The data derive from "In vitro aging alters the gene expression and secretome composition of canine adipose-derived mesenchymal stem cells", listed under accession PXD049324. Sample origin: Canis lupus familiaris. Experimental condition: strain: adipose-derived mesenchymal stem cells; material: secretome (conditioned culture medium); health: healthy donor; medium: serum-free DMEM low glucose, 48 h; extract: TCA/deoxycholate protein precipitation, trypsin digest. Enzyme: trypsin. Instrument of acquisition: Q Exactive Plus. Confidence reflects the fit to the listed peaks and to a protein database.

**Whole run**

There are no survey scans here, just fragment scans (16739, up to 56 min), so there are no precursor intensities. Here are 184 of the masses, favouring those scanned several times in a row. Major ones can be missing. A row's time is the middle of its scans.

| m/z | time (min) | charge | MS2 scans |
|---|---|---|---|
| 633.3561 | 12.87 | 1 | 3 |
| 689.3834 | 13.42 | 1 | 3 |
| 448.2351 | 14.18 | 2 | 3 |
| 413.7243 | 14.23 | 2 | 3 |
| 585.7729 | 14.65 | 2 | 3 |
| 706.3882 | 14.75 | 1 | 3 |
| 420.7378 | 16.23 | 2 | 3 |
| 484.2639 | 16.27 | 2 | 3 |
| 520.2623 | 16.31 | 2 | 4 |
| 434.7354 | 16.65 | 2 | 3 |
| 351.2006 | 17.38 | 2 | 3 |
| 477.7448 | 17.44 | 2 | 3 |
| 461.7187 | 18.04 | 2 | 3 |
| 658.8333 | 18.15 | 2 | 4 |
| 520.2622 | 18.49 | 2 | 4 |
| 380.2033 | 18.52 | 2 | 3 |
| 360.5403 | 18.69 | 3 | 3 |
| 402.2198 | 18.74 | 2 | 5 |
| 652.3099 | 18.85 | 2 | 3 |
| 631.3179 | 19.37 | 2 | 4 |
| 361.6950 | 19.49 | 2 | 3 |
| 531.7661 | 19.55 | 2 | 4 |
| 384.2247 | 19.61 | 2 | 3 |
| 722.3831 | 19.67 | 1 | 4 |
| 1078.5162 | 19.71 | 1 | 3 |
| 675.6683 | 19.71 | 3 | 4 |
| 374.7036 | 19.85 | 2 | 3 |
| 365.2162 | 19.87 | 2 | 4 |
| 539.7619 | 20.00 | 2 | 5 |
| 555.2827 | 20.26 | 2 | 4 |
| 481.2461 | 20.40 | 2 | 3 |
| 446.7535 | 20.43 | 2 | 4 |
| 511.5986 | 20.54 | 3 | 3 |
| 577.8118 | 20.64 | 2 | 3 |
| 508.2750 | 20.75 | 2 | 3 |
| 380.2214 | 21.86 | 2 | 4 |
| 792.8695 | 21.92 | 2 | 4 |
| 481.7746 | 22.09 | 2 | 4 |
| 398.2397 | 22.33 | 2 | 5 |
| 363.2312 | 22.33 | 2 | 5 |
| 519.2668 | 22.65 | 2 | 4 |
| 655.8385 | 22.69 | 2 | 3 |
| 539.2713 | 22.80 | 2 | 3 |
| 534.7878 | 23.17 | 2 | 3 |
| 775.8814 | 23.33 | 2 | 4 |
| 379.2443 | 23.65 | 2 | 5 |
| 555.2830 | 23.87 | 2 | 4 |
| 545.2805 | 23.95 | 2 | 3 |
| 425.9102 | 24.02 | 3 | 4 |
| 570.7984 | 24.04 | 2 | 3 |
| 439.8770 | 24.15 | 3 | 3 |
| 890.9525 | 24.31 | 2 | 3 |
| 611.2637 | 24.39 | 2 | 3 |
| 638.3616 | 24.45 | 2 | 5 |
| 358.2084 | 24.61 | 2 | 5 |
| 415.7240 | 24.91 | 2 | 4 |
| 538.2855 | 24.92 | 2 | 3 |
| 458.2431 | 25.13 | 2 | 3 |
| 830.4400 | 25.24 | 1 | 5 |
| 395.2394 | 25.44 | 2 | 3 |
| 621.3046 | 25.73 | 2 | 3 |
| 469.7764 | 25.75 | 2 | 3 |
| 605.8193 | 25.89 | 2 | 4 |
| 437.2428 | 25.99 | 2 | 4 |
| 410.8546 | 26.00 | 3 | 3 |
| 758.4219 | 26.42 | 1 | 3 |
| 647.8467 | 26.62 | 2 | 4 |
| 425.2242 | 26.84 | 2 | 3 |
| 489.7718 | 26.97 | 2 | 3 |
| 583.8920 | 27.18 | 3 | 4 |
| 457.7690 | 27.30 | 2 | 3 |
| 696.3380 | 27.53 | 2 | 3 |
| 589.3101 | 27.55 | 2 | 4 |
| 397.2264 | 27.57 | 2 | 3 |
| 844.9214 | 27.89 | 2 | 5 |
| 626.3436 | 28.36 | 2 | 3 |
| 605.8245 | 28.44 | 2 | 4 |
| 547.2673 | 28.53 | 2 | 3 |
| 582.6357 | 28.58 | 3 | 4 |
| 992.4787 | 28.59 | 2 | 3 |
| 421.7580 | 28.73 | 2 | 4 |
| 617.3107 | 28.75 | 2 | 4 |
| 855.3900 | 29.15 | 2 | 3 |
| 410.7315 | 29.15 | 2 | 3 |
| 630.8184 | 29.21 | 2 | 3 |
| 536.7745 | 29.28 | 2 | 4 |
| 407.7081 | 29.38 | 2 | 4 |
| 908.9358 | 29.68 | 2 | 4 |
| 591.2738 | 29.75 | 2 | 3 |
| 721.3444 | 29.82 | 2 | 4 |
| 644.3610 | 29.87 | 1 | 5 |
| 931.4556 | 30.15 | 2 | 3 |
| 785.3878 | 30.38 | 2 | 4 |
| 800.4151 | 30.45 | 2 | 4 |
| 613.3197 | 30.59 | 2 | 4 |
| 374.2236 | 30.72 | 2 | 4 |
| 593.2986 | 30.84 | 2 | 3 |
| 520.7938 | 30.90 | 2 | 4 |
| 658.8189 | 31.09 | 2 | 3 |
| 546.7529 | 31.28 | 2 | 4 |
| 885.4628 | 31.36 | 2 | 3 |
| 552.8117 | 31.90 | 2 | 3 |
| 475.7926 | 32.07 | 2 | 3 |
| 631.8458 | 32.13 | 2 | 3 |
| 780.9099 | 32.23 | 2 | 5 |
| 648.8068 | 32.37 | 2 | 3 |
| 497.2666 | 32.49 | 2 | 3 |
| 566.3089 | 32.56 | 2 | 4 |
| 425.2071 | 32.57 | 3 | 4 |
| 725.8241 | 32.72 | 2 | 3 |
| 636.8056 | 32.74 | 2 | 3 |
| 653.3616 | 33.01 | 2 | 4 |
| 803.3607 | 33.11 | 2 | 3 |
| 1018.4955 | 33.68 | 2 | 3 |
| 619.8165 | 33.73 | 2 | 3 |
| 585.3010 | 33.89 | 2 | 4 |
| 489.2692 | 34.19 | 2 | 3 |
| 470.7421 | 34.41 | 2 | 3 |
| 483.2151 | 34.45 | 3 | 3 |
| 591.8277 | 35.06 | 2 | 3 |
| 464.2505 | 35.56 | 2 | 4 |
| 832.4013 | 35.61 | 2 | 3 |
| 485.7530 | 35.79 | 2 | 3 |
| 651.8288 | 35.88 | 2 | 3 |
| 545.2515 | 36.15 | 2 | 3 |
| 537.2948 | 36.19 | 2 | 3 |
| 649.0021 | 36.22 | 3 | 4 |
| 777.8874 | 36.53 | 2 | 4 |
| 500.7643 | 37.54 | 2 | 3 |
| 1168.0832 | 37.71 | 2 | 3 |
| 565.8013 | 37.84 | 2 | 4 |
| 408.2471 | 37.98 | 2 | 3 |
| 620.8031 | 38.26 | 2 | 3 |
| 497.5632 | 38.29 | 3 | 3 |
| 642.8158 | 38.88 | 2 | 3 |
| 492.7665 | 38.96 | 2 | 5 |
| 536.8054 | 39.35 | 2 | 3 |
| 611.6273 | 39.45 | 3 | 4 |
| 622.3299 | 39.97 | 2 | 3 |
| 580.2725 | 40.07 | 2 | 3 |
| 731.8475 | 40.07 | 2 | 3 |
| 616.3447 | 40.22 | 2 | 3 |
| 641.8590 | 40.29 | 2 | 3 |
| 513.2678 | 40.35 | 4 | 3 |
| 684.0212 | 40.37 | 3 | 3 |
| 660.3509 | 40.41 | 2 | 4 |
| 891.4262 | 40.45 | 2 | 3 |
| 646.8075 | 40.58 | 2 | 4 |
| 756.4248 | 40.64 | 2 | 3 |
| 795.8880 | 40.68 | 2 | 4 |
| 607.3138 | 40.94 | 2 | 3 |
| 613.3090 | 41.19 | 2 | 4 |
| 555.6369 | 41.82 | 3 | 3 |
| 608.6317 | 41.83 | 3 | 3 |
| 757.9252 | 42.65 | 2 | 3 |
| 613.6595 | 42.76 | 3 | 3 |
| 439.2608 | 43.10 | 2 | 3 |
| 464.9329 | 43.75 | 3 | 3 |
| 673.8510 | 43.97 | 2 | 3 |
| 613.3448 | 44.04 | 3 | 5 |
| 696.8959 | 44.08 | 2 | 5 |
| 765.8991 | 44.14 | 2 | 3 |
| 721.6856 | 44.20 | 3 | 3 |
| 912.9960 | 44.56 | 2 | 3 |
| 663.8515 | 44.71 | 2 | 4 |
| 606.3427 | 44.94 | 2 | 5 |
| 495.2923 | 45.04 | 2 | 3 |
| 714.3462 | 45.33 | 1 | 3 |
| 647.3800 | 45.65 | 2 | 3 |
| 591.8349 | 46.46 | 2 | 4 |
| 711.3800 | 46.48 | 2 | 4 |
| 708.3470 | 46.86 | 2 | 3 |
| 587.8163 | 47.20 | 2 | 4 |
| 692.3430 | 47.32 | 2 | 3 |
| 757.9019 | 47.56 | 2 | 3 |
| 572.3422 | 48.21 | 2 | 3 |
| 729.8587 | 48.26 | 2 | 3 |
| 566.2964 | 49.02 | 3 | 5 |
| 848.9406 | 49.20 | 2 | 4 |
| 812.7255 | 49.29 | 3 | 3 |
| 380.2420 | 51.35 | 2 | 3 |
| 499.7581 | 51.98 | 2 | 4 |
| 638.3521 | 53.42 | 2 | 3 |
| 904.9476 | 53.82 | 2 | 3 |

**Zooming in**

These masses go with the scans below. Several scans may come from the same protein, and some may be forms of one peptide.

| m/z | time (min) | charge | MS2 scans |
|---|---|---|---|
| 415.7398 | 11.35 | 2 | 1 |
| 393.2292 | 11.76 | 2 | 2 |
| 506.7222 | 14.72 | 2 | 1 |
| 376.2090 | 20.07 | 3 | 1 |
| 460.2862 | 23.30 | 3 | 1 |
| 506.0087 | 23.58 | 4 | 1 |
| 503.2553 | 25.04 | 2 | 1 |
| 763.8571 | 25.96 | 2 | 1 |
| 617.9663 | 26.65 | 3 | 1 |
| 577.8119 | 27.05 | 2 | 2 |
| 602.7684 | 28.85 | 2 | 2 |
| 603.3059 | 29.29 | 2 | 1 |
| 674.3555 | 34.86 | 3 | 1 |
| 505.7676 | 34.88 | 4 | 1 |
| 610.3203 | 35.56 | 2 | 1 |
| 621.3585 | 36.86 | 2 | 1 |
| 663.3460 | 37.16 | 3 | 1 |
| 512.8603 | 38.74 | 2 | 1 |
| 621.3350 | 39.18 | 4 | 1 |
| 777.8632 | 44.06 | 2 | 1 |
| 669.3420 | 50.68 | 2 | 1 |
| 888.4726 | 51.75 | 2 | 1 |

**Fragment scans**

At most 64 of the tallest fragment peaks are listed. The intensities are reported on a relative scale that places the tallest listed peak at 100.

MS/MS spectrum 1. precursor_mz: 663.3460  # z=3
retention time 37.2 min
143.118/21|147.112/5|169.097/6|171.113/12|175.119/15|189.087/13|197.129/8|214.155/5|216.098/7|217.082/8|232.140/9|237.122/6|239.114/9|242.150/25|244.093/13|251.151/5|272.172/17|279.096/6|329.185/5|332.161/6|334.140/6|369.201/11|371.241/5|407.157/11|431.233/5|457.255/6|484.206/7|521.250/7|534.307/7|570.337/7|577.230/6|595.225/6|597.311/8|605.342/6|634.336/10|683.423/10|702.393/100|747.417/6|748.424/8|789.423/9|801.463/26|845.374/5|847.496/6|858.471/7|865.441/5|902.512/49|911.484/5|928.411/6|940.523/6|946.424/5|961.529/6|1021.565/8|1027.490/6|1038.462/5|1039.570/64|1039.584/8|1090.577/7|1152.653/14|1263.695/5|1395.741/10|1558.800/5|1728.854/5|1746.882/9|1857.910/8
Peak identities: internal PA at 169.097, y1 at 175.119, internal ST at 189.087, internal VP at 197.129, a2 at 214.155, internal QS at 216.098, internal HT at 239.114, b2 at 242.150, internal DQ at 244.093, internal IH at 251.151, y2 at 272.172, internal YD at 279.096, b3 at 329.185, internal PAY at 332.161, y3 at 371.241, internal YDQ at 407.157, internal VPAY at 431.233, y4 at 534.307, y5 at 605.342, y6 at 702.393, y7 at 801.463, y15-17^2 at 865.441, y8 at 902.512, y9-18 at 1021.565, y9 at 1039.570, y10 at 1152.653, y11-17 at 1263.695, y12 at 1395.741, y13 at 1558.800, y15 at 1746.882, y16-17 at 1857.910
Call: IQSTYDQIHTVPAYVPR (99%)

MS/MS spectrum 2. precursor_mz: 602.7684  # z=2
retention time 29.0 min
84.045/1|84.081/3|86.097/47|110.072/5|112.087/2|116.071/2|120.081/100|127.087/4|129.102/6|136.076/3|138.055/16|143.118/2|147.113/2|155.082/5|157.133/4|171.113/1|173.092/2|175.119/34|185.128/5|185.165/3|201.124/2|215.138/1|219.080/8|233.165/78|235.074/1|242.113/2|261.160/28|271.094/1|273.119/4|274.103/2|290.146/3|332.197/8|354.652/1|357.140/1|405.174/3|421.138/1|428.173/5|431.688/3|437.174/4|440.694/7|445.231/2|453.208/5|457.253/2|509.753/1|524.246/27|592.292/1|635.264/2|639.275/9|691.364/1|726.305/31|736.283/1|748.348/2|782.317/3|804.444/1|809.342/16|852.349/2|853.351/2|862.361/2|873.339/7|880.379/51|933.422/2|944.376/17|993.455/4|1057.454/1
Peak identities: imm. L/I at 86.097, imm. R-17 at 112.087, imm. F at 120.081, imm. Y at 136.076, internal LA-28 at 157.133, y1 at 175.119, internal LA at 185.128, internal AM(ox) at 219.080, a2 at 233.165, internal M(ox)S at 235.074, b2 at 261.160, y2-17 at 273.119, internal SDA at 274.103, y2 at 290.146, b3 at 332.197, y6-18^2 at 354.652, y7-64^2 at 405.174, internal AM(ox)SD at 421.138, y7-18^2 at 428.173, y7^2 at 437.174, y3 at 453.208, y4 at 524.246, y5 at 639.275, y6 at 726.305, y7-64 at 809.342, y7 at 873.339, y8-64 at 880.379, y8 at 944.376, y9 at 1057.454
Call: FLAM(ox)SDAYDR (99%)

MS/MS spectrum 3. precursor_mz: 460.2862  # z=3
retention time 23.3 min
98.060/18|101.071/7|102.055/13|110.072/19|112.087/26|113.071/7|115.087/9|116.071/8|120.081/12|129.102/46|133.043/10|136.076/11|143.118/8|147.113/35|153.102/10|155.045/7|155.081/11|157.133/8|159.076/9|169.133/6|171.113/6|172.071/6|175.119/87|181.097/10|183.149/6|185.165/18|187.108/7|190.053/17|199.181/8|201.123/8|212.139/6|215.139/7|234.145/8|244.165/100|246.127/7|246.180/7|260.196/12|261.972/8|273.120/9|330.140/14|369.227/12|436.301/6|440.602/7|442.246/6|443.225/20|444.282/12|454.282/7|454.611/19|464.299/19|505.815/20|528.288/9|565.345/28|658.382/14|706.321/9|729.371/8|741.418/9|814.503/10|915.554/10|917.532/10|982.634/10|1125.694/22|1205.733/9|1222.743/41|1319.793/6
Peak identities: imm. R-17 at 112.087, y1 at 175.119, y3 at 369.227, a4 at 436.301, precursor-18^3 at 454.282, precursor-17^3 at 454.611, b4 at 464.299, b9^2 at 505.815, y5 at 565.345, b7 at 814.503, y8 at 915.554, y10 at 1125.694, y11 at 1222.743
Call: RPPLPPRPVPPR (99%)

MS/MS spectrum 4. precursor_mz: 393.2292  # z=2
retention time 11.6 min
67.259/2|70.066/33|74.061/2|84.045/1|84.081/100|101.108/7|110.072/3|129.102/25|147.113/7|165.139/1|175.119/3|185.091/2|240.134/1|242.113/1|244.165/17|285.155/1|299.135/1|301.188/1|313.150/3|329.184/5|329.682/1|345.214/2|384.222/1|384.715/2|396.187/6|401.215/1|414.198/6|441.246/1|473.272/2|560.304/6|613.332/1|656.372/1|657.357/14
Peak identities: imm. P at 70.066, imm. T at 74.061, imm. K-17 at 84.081, a1 at 101.108, y1-18 at 129.102, y1 at 147.113, internal PSG at 242.113, y2 at 244.165, internal PSGA at 313.150, y7^2 at 329.184, y3 at 345.214, precursor-18^2 at 384.222, precursor-17^2 at 384.715, internal PSGAT at 414.198, b5 at 441.246, y5 at 473.272, y6 at 560.304, y7 at 657.357
Call: KPSGATPK (99%)

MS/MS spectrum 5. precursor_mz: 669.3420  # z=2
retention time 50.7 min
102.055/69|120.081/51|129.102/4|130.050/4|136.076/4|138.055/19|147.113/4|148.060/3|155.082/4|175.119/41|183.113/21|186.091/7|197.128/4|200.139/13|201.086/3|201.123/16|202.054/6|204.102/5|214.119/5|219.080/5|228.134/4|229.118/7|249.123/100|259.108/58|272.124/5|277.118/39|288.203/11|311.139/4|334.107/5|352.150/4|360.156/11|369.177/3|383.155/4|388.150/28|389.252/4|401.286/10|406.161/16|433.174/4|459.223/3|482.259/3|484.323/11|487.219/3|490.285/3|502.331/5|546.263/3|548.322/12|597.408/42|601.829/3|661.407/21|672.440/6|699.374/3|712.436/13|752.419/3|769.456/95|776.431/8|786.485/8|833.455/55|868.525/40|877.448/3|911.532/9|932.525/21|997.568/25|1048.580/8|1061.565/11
Peak identities: a1 at 102.055, imm. F at 120.081, y1 at 175.119, internal EV-28 at 201.123, internal EV at 229.118, a2 at 249.123, b2-18 at 259.108, internal VGD at 272.124, b2 at 277.118, y2 at 288.203, b3-18 at 388.150, y3 at 401.286, b3 at 406.161, internal GDIM(ox) at 433.174, y4-64 at 484.323, b4-18 at 487.219, y4 at 548.322, y5-64 at 597.408, y5 at 661.407, y6-64 at 712.436, y7-64 at 769.456, y6 at 776.431, y7 at 833.455, y8-64 at 868.525, y8 at 932.525, y9-64 at 997.568, y9 at 1061.565
Call: EFEVGDIM(ox)LIR (99%)

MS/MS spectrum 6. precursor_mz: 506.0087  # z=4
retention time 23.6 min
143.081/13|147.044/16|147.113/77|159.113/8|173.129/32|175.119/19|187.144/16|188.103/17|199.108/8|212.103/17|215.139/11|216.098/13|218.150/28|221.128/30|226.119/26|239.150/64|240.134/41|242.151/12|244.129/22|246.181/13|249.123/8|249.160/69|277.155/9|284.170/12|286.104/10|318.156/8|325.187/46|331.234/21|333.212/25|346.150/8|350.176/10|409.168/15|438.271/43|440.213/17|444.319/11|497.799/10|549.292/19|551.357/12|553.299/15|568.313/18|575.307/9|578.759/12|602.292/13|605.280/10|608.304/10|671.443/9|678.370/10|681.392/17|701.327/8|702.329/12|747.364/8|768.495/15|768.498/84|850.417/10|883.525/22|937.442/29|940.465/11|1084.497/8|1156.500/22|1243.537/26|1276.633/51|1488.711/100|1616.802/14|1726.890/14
Peak identities: y1 at 147.113, y2 at 246.181, a2 at 249.160, b2 at 277.155, y3 at 333.212, y5 at 549.292, y11 at 1276.633, y13 at 1488.711, y14 at 1616.802
Call: YIQKPDNRPC(cam)SITDSVK (99%)

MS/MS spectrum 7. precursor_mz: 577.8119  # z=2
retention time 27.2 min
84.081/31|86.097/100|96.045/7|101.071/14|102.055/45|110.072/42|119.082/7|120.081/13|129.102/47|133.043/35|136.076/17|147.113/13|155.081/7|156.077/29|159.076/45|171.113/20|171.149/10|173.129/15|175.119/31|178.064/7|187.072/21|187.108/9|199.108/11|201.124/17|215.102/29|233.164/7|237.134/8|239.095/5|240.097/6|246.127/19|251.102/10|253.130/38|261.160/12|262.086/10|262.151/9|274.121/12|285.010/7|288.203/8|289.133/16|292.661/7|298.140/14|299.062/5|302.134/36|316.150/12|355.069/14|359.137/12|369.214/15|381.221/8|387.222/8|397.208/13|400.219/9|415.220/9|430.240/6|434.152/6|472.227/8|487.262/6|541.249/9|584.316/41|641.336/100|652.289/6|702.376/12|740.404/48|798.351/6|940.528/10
Peak identities: imm. L/I at 86.097, y1 at 175.119, a2 at 187.108, b2 at 215.102, y2 at 262.151, y6^2 at 292.661, internal DSL-18 at 298.140, b3 at 302.134, internal DSL at 316.150, a4 at 387.222, b4-18 at 397.208, b4 at 415.220, y4 at 430.240, y5 at 487.262, y6 at 584.316, y7 at 641.336, y8 at 740.404, y10 at 940.528
Call: VDSLVGPGPASR (99%)

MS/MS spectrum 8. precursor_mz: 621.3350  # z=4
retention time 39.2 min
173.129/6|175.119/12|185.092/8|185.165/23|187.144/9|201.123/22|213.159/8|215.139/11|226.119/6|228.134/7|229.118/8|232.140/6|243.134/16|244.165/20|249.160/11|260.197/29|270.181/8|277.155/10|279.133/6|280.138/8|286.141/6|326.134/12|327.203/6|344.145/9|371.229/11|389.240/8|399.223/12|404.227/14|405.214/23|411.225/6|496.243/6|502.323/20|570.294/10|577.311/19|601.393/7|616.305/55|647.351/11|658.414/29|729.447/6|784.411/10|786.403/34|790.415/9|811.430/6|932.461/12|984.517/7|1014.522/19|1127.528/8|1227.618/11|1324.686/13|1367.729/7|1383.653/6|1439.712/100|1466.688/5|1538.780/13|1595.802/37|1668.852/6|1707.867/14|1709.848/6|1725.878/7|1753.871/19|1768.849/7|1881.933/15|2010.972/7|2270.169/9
Peak identities: a2 at 185.165, b2 at 213.159, internal EL-28 at 215.139, internal AGV at 228.134, internal EL at 243.134, y2 at 260.197, internal GVL at 270.181, y3-18 at 371.229, y3 at 389.240, internal GVLE at 399.223, y4 at 502.323, y5 at 601.393, y6 at 658.414, y7 at 729.447, y22^3 at 790.415, b7 at 811.430, b18-18^2 at 932.461, b11 at 1324.686, b12 at 1439.712, b13 at 1538.780, b14 at 1595.802, a16 at 1725.878, b16 at 1753.871, b18 at 1881.933, y21 at 2270.169
Call: IVSRPEELREDDVGTGAGVLEIK (99%)

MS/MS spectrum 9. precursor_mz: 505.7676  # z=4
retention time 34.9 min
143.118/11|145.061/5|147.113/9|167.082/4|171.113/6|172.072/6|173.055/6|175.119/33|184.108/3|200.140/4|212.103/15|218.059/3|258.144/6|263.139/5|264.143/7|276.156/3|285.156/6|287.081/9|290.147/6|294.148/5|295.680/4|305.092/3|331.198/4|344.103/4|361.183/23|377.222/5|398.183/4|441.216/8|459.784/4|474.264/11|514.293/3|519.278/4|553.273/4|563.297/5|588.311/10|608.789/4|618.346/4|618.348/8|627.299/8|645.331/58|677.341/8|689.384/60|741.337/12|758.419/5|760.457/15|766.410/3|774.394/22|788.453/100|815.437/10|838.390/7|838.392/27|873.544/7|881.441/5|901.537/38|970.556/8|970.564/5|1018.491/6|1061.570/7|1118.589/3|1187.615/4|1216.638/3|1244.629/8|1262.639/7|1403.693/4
Peak identities: internal VA-28 at 143.118, internal GS at 145.061, internal VA at 171.113, internal GN at 172.072, y1 at 175.119, internal C(cam)G at 218.059, internal SGL at 258.144, b2-18 at 276.156, internal LGN at 285.156, internal C(cam)GS-18 at 287.081, y2 at 290.147, internal C(cam)GS at 305.092, y3 at 361.183, y4 at 474.264, b4 at 519.278, y5 at 588.311, b5 at 618.346, y6 at 645.331, b6 at 689.384, y7 at 758.419, a7 at 760.457, b7 at 788.453, y8 at 815.437, a8 at 873.544, b8 at 901.537, b9 at 1061.570, b10 at 1118.589, b11-18 at 1187.615, b12-18 at 1244.629, b12 at 1262.639
Call: HRPQVAVIC(cam)GSGLGNLADR (99%)

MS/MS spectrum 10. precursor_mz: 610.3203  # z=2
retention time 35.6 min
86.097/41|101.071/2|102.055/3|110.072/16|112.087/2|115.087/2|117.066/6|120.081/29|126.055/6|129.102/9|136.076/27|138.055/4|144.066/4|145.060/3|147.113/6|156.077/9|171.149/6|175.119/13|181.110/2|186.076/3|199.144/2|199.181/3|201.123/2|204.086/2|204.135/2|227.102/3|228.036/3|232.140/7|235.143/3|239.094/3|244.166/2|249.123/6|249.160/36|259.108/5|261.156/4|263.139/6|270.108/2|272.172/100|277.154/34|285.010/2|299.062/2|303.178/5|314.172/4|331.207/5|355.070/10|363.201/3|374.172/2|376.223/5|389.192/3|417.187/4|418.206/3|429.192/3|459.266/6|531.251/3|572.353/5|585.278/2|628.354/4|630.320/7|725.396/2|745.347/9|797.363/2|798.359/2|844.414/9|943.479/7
Peak identities: imm. L/I at 86.097, imm. R-17 at 112.087, internal GS-28 at 117.066, imm. Y at 136.076, internal GS at 145.060, internal VV-28 at 171.149, y1 at 175.119, internal VV at 199.144, internal YV-28 at 235.143, a2 at 249.160, internal YV at 263.139, y2 at 272.172, b2 at 277.154, internal VVD at 314.172, b3 at 376.223, y5 at 531.251, y6 at 630.320, y7 at 745.347, y8 at 844.414, y9 at 943.479
Call: IYVVDVGSDPR (99%)

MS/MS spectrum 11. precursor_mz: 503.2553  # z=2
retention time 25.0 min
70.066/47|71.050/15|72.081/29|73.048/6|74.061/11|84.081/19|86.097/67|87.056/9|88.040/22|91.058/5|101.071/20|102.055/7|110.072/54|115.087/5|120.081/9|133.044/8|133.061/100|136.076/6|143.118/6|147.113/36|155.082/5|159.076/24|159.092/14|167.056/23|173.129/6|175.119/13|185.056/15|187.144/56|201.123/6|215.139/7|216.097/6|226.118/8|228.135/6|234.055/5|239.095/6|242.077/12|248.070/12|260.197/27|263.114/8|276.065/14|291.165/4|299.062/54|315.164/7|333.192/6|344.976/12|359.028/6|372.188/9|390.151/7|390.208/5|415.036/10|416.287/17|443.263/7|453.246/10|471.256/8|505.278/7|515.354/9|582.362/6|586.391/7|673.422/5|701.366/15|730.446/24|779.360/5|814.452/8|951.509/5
Peak identities: imm. V at 72.081, imm. K-17 at 84.081, imm. L/I at 86.097, a1 at 88.040, imm. C(cam) at 133.044, y1 at 147.113, internal GSA at 216.097, internal AVG at 228.135, a2 at 248.070, y2 at 260.197, b2 at 276.065, internal GSAV at 315.164, y4 at 416.287, y5 at 515.354, y6 at 586.391, y7 at 673.422, y8 at 730.446
Call: DC(cam)GSAVGVIK (99%)

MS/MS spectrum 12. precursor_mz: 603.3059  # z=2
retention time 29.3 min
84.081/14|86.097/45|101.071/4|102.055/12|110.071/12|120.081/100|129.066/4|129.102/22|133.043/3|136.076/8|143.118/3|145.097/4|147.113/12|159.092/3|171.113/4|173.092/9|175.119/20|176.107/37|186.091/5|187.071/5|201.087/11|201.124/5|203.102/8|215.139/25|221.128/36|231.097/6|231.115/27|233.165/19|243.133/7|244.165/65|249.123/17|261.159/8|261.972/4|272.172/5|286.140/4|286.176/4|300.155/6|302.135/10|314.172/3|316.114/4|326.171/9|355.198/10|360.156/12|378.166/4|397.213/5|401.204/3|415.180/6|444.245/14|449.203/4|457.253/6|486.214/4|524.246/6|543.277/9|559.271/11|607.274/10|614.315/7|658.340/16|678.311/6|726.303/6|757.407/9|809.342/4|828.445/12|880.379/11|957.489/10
Peak identities: imm. K-17 at 84.081, imm. E at 102.055, imm. F at 120.081, y1-18 at 129.102, internal AV-28 at 143.118, y1 at 147.113, internal AV at 171.113, internal EA-28 at 173.092, internal DA at 187.071, internal EA at 201.087, internal TE-28 at 203.102, a2 at 221.128, internal TE at 231.097, b2-18 at 231.115, y2 at 244.165, b2 at 249.123, internal VDA at 286.140, internal EAV at 300.155, internal TEA at 302.135, internal VVD at 314.172, internal DAE at 316.114, y3-18 at 355.198, b3-18 at 360.156, b3 at 378.166, internal TEAV at 401.204, internal VDAE at 415.180, y4 at 444.245, b4 at 449.203, y5 at 559.271, y6 at 658.340, y7 at 757.407, y8 at 828.445, y9 at 957.489
Call: FTEAVVDAEPK (99%)

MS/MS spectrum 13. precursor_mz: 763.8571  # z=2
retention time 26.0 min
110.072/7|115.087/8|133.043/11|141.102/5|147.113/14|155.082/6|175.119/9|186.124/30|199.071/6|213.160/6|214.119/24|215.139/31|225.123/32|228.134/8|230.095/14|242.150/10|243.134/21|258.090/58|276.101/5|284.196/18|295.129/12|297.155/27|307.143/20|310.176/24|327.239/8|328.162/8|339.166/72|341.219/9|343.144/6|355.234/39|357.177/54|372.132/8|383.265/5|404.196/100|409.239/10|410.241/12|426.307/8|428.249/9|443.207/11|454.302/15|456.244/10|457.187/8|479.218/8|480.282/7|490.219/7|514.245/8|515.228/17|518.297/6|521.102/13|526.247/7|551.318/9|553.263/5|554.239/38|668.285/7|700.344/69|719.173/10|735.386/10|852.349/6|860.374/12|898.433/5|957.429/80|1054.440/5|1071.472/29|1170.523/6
Peak identities: imm. C(cam) at 133.043, y1 at 147.113, internal NV-28 at 186.124, internal NV at 214.119, a2 at 215.139, b2-18 at 225.123, internal LN at 228.134, internal PC(cam)-28 at 230.095, b2 at 243.134, internal PC(cam) at 258.090, internal PAQ at 297.155, y2 at 307.143, internal NVN at 328.162, b3-18 at 339.166, b3 at 357.177, internal NPC(cam) at 372.132, y3 at 404.196, a4 at 428.249, b4 at 456.244, internal C(cam)PAQ at 457.187, y8^2 at 479.218, y4-18 at 514.245, y4-17 at 515.228, b5-17 at 553.263, internal PC(cam)PAQ at 554.239, y6 at 700.344, y7 at 860.374, y8 at 957.429, y9-17 at 1054.440, y9 at 1071.472
Call: ELNVNPC(cam)PAQPC(cam)K (99%)

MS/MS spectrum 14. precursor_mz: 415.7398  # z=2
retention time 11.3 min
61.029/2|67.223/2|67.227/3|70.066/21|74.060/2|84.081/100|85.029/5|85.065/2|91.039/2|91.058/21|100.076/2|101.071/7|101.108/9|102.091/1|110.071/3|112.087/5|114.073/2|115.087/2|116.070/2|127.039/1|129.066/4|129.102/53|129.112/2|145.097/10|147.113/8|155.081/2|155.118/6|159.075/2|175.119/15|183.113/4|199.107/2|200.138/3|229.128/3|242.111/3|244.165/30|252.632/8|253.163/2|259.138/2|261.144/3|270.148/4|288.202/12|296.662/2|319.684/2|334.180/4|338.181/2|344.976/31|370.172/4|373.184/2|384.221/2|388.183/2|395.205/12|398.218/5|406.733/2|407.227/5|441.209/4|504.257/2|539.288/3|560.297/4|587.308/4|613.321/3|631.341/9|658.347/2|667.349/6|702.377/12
Peak identities: imm. P at 70.066, imm. T at 74.060, imm. K-17 at 84.081, a1 at 101.108, y1-18 at 129.102, y1 at 147.113, b2-17 at 183.113, b2 at 200.138, y2 at 244.165, b3-18 at 253.163, y4-18 at 384.221, precursor-18^2 at 406.733, precursor-17^2 at 407.227, b7 at 587.308, y7 at 631.341, y8 at 702.377
Call: KAAGTGTPK (99%)

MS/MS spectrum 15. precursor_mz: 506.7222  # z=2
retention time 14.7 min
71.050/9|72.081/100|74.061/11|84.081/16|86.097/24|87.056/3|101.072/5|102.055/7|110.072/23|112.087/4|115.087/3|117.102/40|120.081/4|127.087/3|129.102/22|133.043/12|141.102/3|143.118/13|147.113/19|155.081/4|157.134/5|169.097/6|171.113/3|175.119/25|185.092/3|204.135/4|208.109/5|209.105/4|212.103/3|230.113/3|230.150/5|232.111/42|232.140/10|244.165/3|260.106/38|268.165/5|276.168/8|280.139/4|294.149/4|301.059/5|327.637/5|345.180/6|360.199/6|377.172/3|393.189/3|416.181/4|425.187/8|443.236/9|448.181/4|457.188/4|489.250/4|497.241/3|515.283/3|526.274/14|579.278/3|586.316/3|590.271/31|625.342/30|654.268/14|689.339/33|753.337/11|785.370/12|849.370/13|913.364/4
Peak identities: imm. V at 72.081, imm. Q at 101.072, imm. R-17 at 112.087, imm. C(cam) at 133.043, y1 at 175.119, a2 at 232.111, y2 at 232.140, b2 at 260.106, y5^2 at 327.637, y3 at 360.199, y6^2 at 377.172, y7-64^2 at 425.187, y4-64 at 443.236, y7^2 at 457.188, y5-64 at 590.271, y5 at 654.268, y6-64 at 689.339, y6 at 753.337, y7-64 at 849.370, y7 at 913.364
Call: VC(cam)VM(ox)M(ox)QGR (99%)

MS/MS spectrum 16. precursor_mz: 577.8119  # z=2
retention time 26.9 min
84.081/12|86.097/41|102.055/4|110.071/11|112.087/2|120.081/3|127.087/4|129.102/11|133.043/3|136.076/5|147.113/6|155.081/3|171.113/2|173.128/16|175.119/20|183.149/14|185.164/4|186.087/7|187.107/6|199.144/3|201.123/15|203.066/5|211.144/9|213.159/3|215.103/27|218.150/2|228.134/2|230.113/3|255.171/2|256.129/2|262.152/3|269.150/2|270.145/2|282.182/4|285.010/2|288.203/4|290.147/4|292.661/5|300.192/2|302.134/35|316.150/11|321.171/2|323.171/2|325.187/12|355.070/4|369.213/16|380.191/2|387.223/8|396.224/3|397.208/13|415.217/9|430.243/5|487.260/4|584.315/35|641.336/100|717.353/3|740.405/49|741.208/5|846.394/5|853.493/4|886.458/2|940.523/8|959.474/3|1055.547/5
Same precursor as scan 7 and at about the same time. The peaks in common include that scan's y2, y4, y5, y6, y6^2, y7, y8 and y10.
Peak identities: imm. L/I at 86.097, imm. R-17 at 112.087, internal GP-28 at 127.087, internal GP at 155.081, internal SL-28 at 173.128, y1 at 175.119, internal LV-28 at 185.164, a2 at 187.107, internal SL at 201.123, internal DS at 203.066, internal LV at 213.159, b2 at 215.103, internal PAS at 256.129, y2 at 262.152, internal SLV-18 at 282.182, y6^2 at 292.661, internal SLV at 300.192, b3 at 302.134, internal DSL at 316.150, y7^2 at 321.171, internal PGPA at 323.171, a4 at 387.223, b4-18 at 397.208, b4 at 415.217, y4 at 430.243, y5 at 487.260, y6 at 584.315, y7 at 641.336, y8 at 740.405, y9 at 853.493, y10 at 940.523, y11 at 1055.547
Call: VDSLVGPGPASR (99%)

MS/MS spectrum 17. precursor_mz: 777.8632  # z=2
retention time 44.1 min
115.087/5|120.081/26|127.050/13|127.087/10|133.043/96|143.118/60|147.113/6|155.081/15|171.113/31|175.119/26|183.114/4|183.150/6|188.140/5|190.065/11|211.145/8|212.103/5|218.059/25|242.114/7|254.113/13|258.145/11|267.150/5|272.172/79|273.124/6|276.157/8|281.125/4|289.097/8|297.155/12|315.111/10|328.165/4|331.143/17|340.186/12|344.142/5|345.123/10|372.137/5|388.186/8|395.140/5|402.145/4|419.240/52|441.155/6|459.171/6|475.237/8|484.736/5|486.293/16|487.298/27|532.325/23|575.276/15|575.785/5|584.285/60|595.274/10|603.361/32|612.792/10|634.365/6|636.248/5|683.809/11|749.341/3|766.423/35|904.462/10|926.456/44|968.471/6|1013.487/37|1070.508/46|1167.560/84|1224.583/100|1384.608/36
Peak identities: imm. F at 120.081, internal GP-28 at 127.087, imm. C(cam) at 133.043, a2 at 143.118, internal GP at 155.081, b2 at 171.113, y1 at 175.119, internal C(cam)G-28 at 190.065, internal GPG at 212.103, internal C(cam)G at 218.059, internal PGS at 242.114, y2 at 272.172, internal C(cam)GP at 315.111, b3 at 331.143, internal C(cam)GPG at 372.137, internal C(cam)YA at 395.140, internal PGSC(cam) at 402.145, y3 at 419.240, y4 at 532.325, y10-18^2 at 575.276, y10^2 at 584.285, y5 at 603.361, y11^2 at 612.792, internal PGSC(cam)YA at 636.248, y12-18^2 at 683.809, y6 at 766.423, y7 at 926.456, y8 at 1013.487, y9 at 1070.508, y10 at 1167.560, y11 at 1224.583, y12 at 1384.608
Call: AVC(cam)GPGSC(cam)YALFPR (99%)

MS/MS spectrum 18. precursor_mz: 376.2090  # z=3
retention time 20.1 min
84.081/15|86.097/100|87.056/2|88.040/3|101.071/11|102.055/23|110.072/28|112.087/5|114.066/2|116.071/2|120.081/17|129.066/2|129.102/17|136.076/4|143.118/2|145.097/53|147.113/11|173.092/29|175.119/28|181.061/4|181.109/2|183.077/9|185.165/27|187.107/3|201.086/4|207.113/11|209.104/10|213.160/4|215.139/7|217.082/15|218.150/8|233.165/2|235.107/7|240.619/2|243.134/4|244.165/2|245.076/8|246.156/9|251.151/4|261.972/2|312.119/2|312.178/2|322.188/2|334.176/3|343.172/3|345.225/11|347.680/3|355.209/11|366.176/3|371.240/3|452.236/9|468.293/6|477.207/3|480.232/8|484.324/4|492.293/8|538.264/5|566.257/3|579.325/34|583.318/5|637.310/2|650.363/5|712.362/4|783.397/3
Peak identities: imm. K-17 at 84.081, imm. L/I at 86.097, imm. D at 88.040, imm. E at 102.055, imm. H at 110.072, y1-18 at 129.102, y1 at 147.113, a2 at 185.165, b2 at 213.160, y2 at 218.150, internal IHA at 322.188, y6-18^2 at 347.680, y3 at 355.209, internal DIH at 366.176, y4 at 468.293, y5 at 583.318, y6 at 712.362, y7 at 783.397
Call: VIEAEDIHAK selected as M+2 (90%)

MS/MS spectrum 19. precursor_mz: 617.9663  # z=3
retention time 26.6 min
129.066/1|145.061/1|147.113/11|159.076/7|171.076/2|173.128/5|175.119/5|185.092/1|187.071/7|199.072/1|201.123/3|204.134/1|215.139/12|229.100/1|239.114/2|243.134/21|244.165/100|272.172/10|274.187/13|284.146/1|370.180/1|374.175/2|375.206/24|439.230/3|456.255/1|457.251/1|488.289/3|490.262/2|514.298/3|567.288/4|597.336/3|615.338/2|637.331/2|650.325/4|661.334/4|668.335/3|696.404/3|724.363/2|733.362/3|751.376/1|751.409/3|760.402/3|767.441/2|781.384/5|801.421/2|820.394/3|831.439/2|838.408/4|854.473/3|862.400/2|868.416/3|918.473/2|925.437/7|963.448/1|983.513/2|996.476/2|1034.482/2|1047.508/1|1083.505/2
Peak identities: y1 at 147.113, b2 at 215.139, y2 at 244.165, b6^2 at 284.146, b4 at 439.230, b6 at 567.288
Call: LTHSGARPHPC(cam)PHC(cam)PK (35%)
Likely also present: SLATSC(cam)PEELK (2+, m/z 617.80): b2 at 201.123, y5 at 615.338, y7 at 862.400, y8 at 963.448, y9 at 1034.482

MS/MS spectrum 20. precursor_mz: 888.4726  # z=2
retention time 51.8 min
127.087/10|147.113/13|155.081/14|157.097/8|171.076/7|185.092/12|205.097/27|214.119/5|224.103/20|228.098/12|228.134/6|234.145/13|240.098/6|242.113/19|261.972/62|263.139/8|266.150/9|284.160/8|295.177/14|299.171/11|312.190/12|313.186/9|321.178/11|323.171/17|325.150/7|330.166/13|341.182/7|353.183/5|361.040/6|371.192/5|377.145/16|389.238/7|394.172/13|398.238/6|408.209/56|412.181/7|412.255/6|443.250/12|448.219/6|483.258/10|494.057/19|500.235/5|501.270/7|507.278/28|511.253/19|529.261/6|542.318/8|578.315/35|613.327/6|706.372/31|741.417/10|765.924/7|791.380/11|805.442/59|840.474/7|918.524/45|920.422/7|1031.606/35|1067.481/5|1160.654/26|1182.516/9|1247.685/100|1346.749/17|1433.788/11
Peak identities: internal GP-28 at 127.087, y1 at 147.113, internal GP at 155.081, internal PS-28 at 157.097, b2-18 at 171.076, internal PS at 185.092, internal GPS-18 at 224.103, b3-18 at 228.098, internal VQ at 228.134, y2 at 234.145, internal GPS at 242.113, internal PSV-18 at 266.150, internal PSV at 284.160, internal VQA at 299.171, y3 at 321.178, b4-18 at 325.150, internal SEL at 330.166, internal GPSV at 341.182, internal PSVS at 371.192, internal VQAV at 398.238, y4 at 408.209, b5-18 at 412.181, internal IVQA at 412.255, internal SELI at 443.250, internal PSVSE at 500.235, a6 at 501.270, y5 at 507.278, b6-18 at 511.253, b6 at 529.261, y6 at 578.315, y7 at 706.372, y15^2 at 765.924, y8 at 805.442, y9 at 918.524, y10 at 1031.606, y11 at 1160.654, y12 at 1247.685, y13 at 1346.749, y14 at 1433.788
Call: STGPSVSELIVQAVSSSK (99%)

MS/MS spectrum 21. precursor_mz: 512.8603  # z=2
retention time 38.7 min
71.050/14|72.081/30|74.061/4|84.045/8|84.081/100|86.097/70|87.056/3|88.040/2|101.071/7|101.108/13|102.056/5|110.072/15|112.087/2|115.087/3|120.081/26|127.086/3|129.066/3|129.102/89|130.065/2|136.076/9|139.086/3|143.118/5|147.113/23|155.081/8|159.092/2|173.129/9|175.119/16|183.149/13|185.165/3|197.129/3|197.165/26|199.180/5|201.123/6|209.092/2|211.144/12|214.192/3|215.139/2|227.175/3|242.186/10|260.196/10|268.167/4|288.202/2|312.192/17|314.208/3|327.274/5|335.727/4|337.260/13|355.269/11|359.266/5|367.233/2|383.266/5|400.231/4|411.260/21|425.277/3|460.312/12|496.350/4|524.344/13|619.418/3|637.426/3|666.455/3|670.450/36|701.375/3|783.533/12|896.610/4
Peak identities: imm. V at 72.081, imm. T at 74.061, imm. K-17 at 84.081, imm. L/I at 86.097, a1 at 101.108, y1-18 at 129.102, y1 at 147.113, a2 at 214.192, b2 at 242.186, y2 at 260.196, internal PIT at 312.192, internal ITV at 314.208, a3 at 327.274, y6^2 at 335.727, b3-18 at 337.260, b3 at 355.269, y3 at 359.266, b7^2 at 383.266, internal PITV at 411.260, internal IPIT at 425.277, y4 at 460.312, internal PITVI at 524.344, b6 at 666.455, y6 at 670.450, y7 at 783.533, y8 at 896.610
Call: KLIPITVIK (99%)

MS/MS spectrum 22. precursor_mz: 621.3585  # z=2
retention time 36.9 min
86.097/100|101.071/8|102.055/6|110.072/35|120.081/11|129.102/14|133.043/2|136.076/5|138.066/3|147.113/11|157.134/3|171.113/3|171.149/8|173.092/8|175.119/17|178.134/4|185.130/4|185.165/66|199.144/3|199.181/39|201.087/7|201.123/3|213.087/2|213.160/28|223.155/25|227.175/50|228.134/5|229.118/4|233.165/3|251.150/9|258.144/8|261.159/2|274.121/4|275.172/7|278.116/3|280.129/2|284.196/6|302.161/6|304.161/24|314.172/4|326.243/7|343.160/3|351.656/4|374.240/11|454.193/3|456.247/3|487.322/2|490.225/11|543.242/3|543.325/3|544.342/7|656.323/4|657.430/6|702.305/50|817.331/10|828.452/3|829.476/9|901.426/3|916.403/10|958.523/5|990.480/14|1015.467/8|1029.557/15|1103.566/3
Peak identities: imm. L/I at 86.097, imm. Q at 101.071, imm. E at 102.055, y1-18 at 129.102, y1 at 147.113, a2 at 185.165, b2 at 213.160, y2-17 at 258.144, y2 at 275.172, b3 at 284.196, internal IAE at 314.172, internal GDLG at 343.160, y3 at 374.240, y4 at 487.322, y5 at 544.342, y6 at 657.430, y8 at 829.476, y9 at 958.523, y10 at 1029.557
Call: VIAEGDLGIVQK (99%)

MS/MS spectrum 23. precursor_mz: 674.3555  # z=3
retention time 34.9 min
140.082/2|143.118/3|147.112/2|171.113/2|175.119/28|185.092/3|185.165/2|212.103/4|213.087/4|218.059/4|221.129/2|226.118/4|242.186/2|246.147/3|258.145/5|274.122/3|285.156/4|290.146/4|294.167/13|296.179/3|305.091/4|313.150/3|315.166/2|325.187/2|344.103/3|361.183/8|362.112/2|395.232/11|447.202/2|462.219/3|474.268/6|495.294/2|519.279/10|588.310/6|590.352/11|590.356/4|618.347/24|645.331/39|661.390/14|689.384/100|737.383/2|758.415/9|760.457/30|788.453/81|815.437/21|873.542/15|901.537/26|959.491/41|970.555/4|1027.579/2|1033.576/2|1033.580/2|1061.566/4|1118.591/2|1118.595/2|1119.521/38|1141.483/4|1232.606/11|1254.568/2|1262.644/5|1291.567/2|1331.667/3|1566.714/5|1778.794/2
Peak identities: internal VA-28 at 143.118, internal VA at 171.113, y1 at 175.119, internal C(cam)G at 218.059, internal PQ at 226.118, internal SGL at 258.145, internal IC(cam) at 274.122, internal LGN at 285.156, y2 at 290.146, b2 at 294.167, internal C(cam)GS at 305.091, internal GSGL at 315.166, internal PQV at 325.187, y3 at 361.183, internal C(cam)GSG at 362.112, y4 at 474.268, internal PQVAV at 495.294, b4 at 519.279, y5 at 588.310, a5 at 590.352, b5 at 618.347, y6 at 645.331, a6 at 661.390, b6 at 689.384, y7 at 758.415, a7 at 760.457, b7 at 788.453, y8 at 815.437, a8 at 873.542, b8 at 901.537, y10 at 959.491, a9 at 1033.576, b9 at 1061.566, b10 at 1118.591, y11 at 1119.521, y12 at 1232.606, b12 at 1262.644, y13 at 1331.667
Call: HRPQVAVIC(cam)GSGLGNLADR selected as M+1 (99%)

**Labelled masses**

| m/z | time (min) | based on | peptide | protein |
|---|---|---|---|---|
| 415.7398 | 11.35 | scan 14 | KAAGTGTPK | Histone H2B (A0A8C0TVM6) |
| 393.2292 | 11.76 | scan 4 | KPSGATPK | a variant or close relative of Histone H2B (A0A8C0TVM6) |
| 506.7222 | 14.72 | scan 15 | VC(cam)VM(ox)M(ox)QGR | PNP |
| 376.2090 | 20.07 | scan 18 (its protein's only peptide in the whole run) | VIEAEDIHAK selected as M+2 | SELENBP1 (rests on one peptide) |
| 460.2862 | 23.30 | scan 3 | RPPLPPRPVPPR | ABI3BP |
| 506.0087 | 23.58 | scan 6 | YIQKPDNRPC(cam)SITDSVK | ABI3BP |
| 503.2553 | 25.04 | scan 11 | DC(cam)GSAVGVIK | NPC2 |
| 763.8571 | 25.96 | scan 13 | ELNVNPC(cam)PAQPC(cam)K | NPC2 |
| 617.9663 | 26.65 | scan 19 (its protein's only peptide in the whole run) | LTHSGARPHPC(cam)PHC(cam)PK (only a guess) | ZNF575, if the peptide is right (rests on one peptide) |
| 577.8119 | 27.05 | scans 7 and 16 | VDSLVGPGPASR | CD248 |
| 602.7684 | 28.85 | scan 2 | FLAM(ox)SDAYDR | PNP |
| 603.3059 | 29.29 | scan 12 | FTEAVVDAEPK | ABI3BP |
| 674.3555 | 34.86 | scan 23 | HRPQVAVIC(cam)GSGLGNLADR selected as M+1 | PNP |
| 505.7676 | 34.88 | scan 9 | HRPQVAVIC(cam)GSGLGNLADR | PNP |
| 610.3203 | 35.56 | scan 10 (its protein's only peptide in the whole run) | IYVVDVGSDPR | SELENBP1 (rests on one peptide) |
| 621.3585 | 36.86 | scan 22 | VIAEGDLGIVQK | BPNT1 |
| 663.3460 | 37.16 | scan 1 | IQSTYDQIHTVPAYVPR | ABI3BP |
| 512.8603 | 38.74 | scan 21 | KLIPITVIK | ABI3BP |
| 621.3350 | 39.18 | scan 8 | IVSRPEELREDDVGTGAGVLEIK | CCT3 |
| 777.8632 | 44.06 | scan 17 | AVC(cam)GPGSC(cam)YALFPR | CD248 |
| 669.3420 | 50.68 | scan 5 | EFEVGDIM(ox)LIR | PNP |
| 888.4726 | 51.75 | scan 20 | STGPSVSELIVQAVSSSK | a variant or close relative of Histone H2B (A0A8C0TVM6) |

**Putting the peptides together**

- Scans 1, 3, 6, 12 and 21: 5 peptides of ABI family member 3 binding protein (ABI3BP, A0A8I3P084). These scans cover residues 81-91, 223-248, 1410-1421 and 1509-1525 of its 1779 residues.
- Scans 2, 5, 9, 15 and 23: 4 peptides of Purine nucleoside phosphorylase (PNP, A0A8C0MLT7). These scans cover residues 24-42, 78-85, 124-134 and 160-169 of its 290 residues.
- Scans 4, 14 and 20: 3 peptides of Histone H2B (A0A8C0TVM6) or of its close relatives.
- Scans 7, 16 and 17: 2 peptides of Endosialin (CD248, A0A8C0NMR2). These scans cover residues 27-40 and 70-81 of its 772 residues.
- Scans 10 and 18: 2 peptides of Methanethiol oxidase (SELENBP1, A0A8C0SJE9). These scans cover residues 104-114 and 121-130 of its 472 residues.
- Scans 11 and 13: 2 peptides of NPC intracellular cholesterol transporter 2 (NPC2, Q28895). These scans cover residues 26-48 of its 149 residues.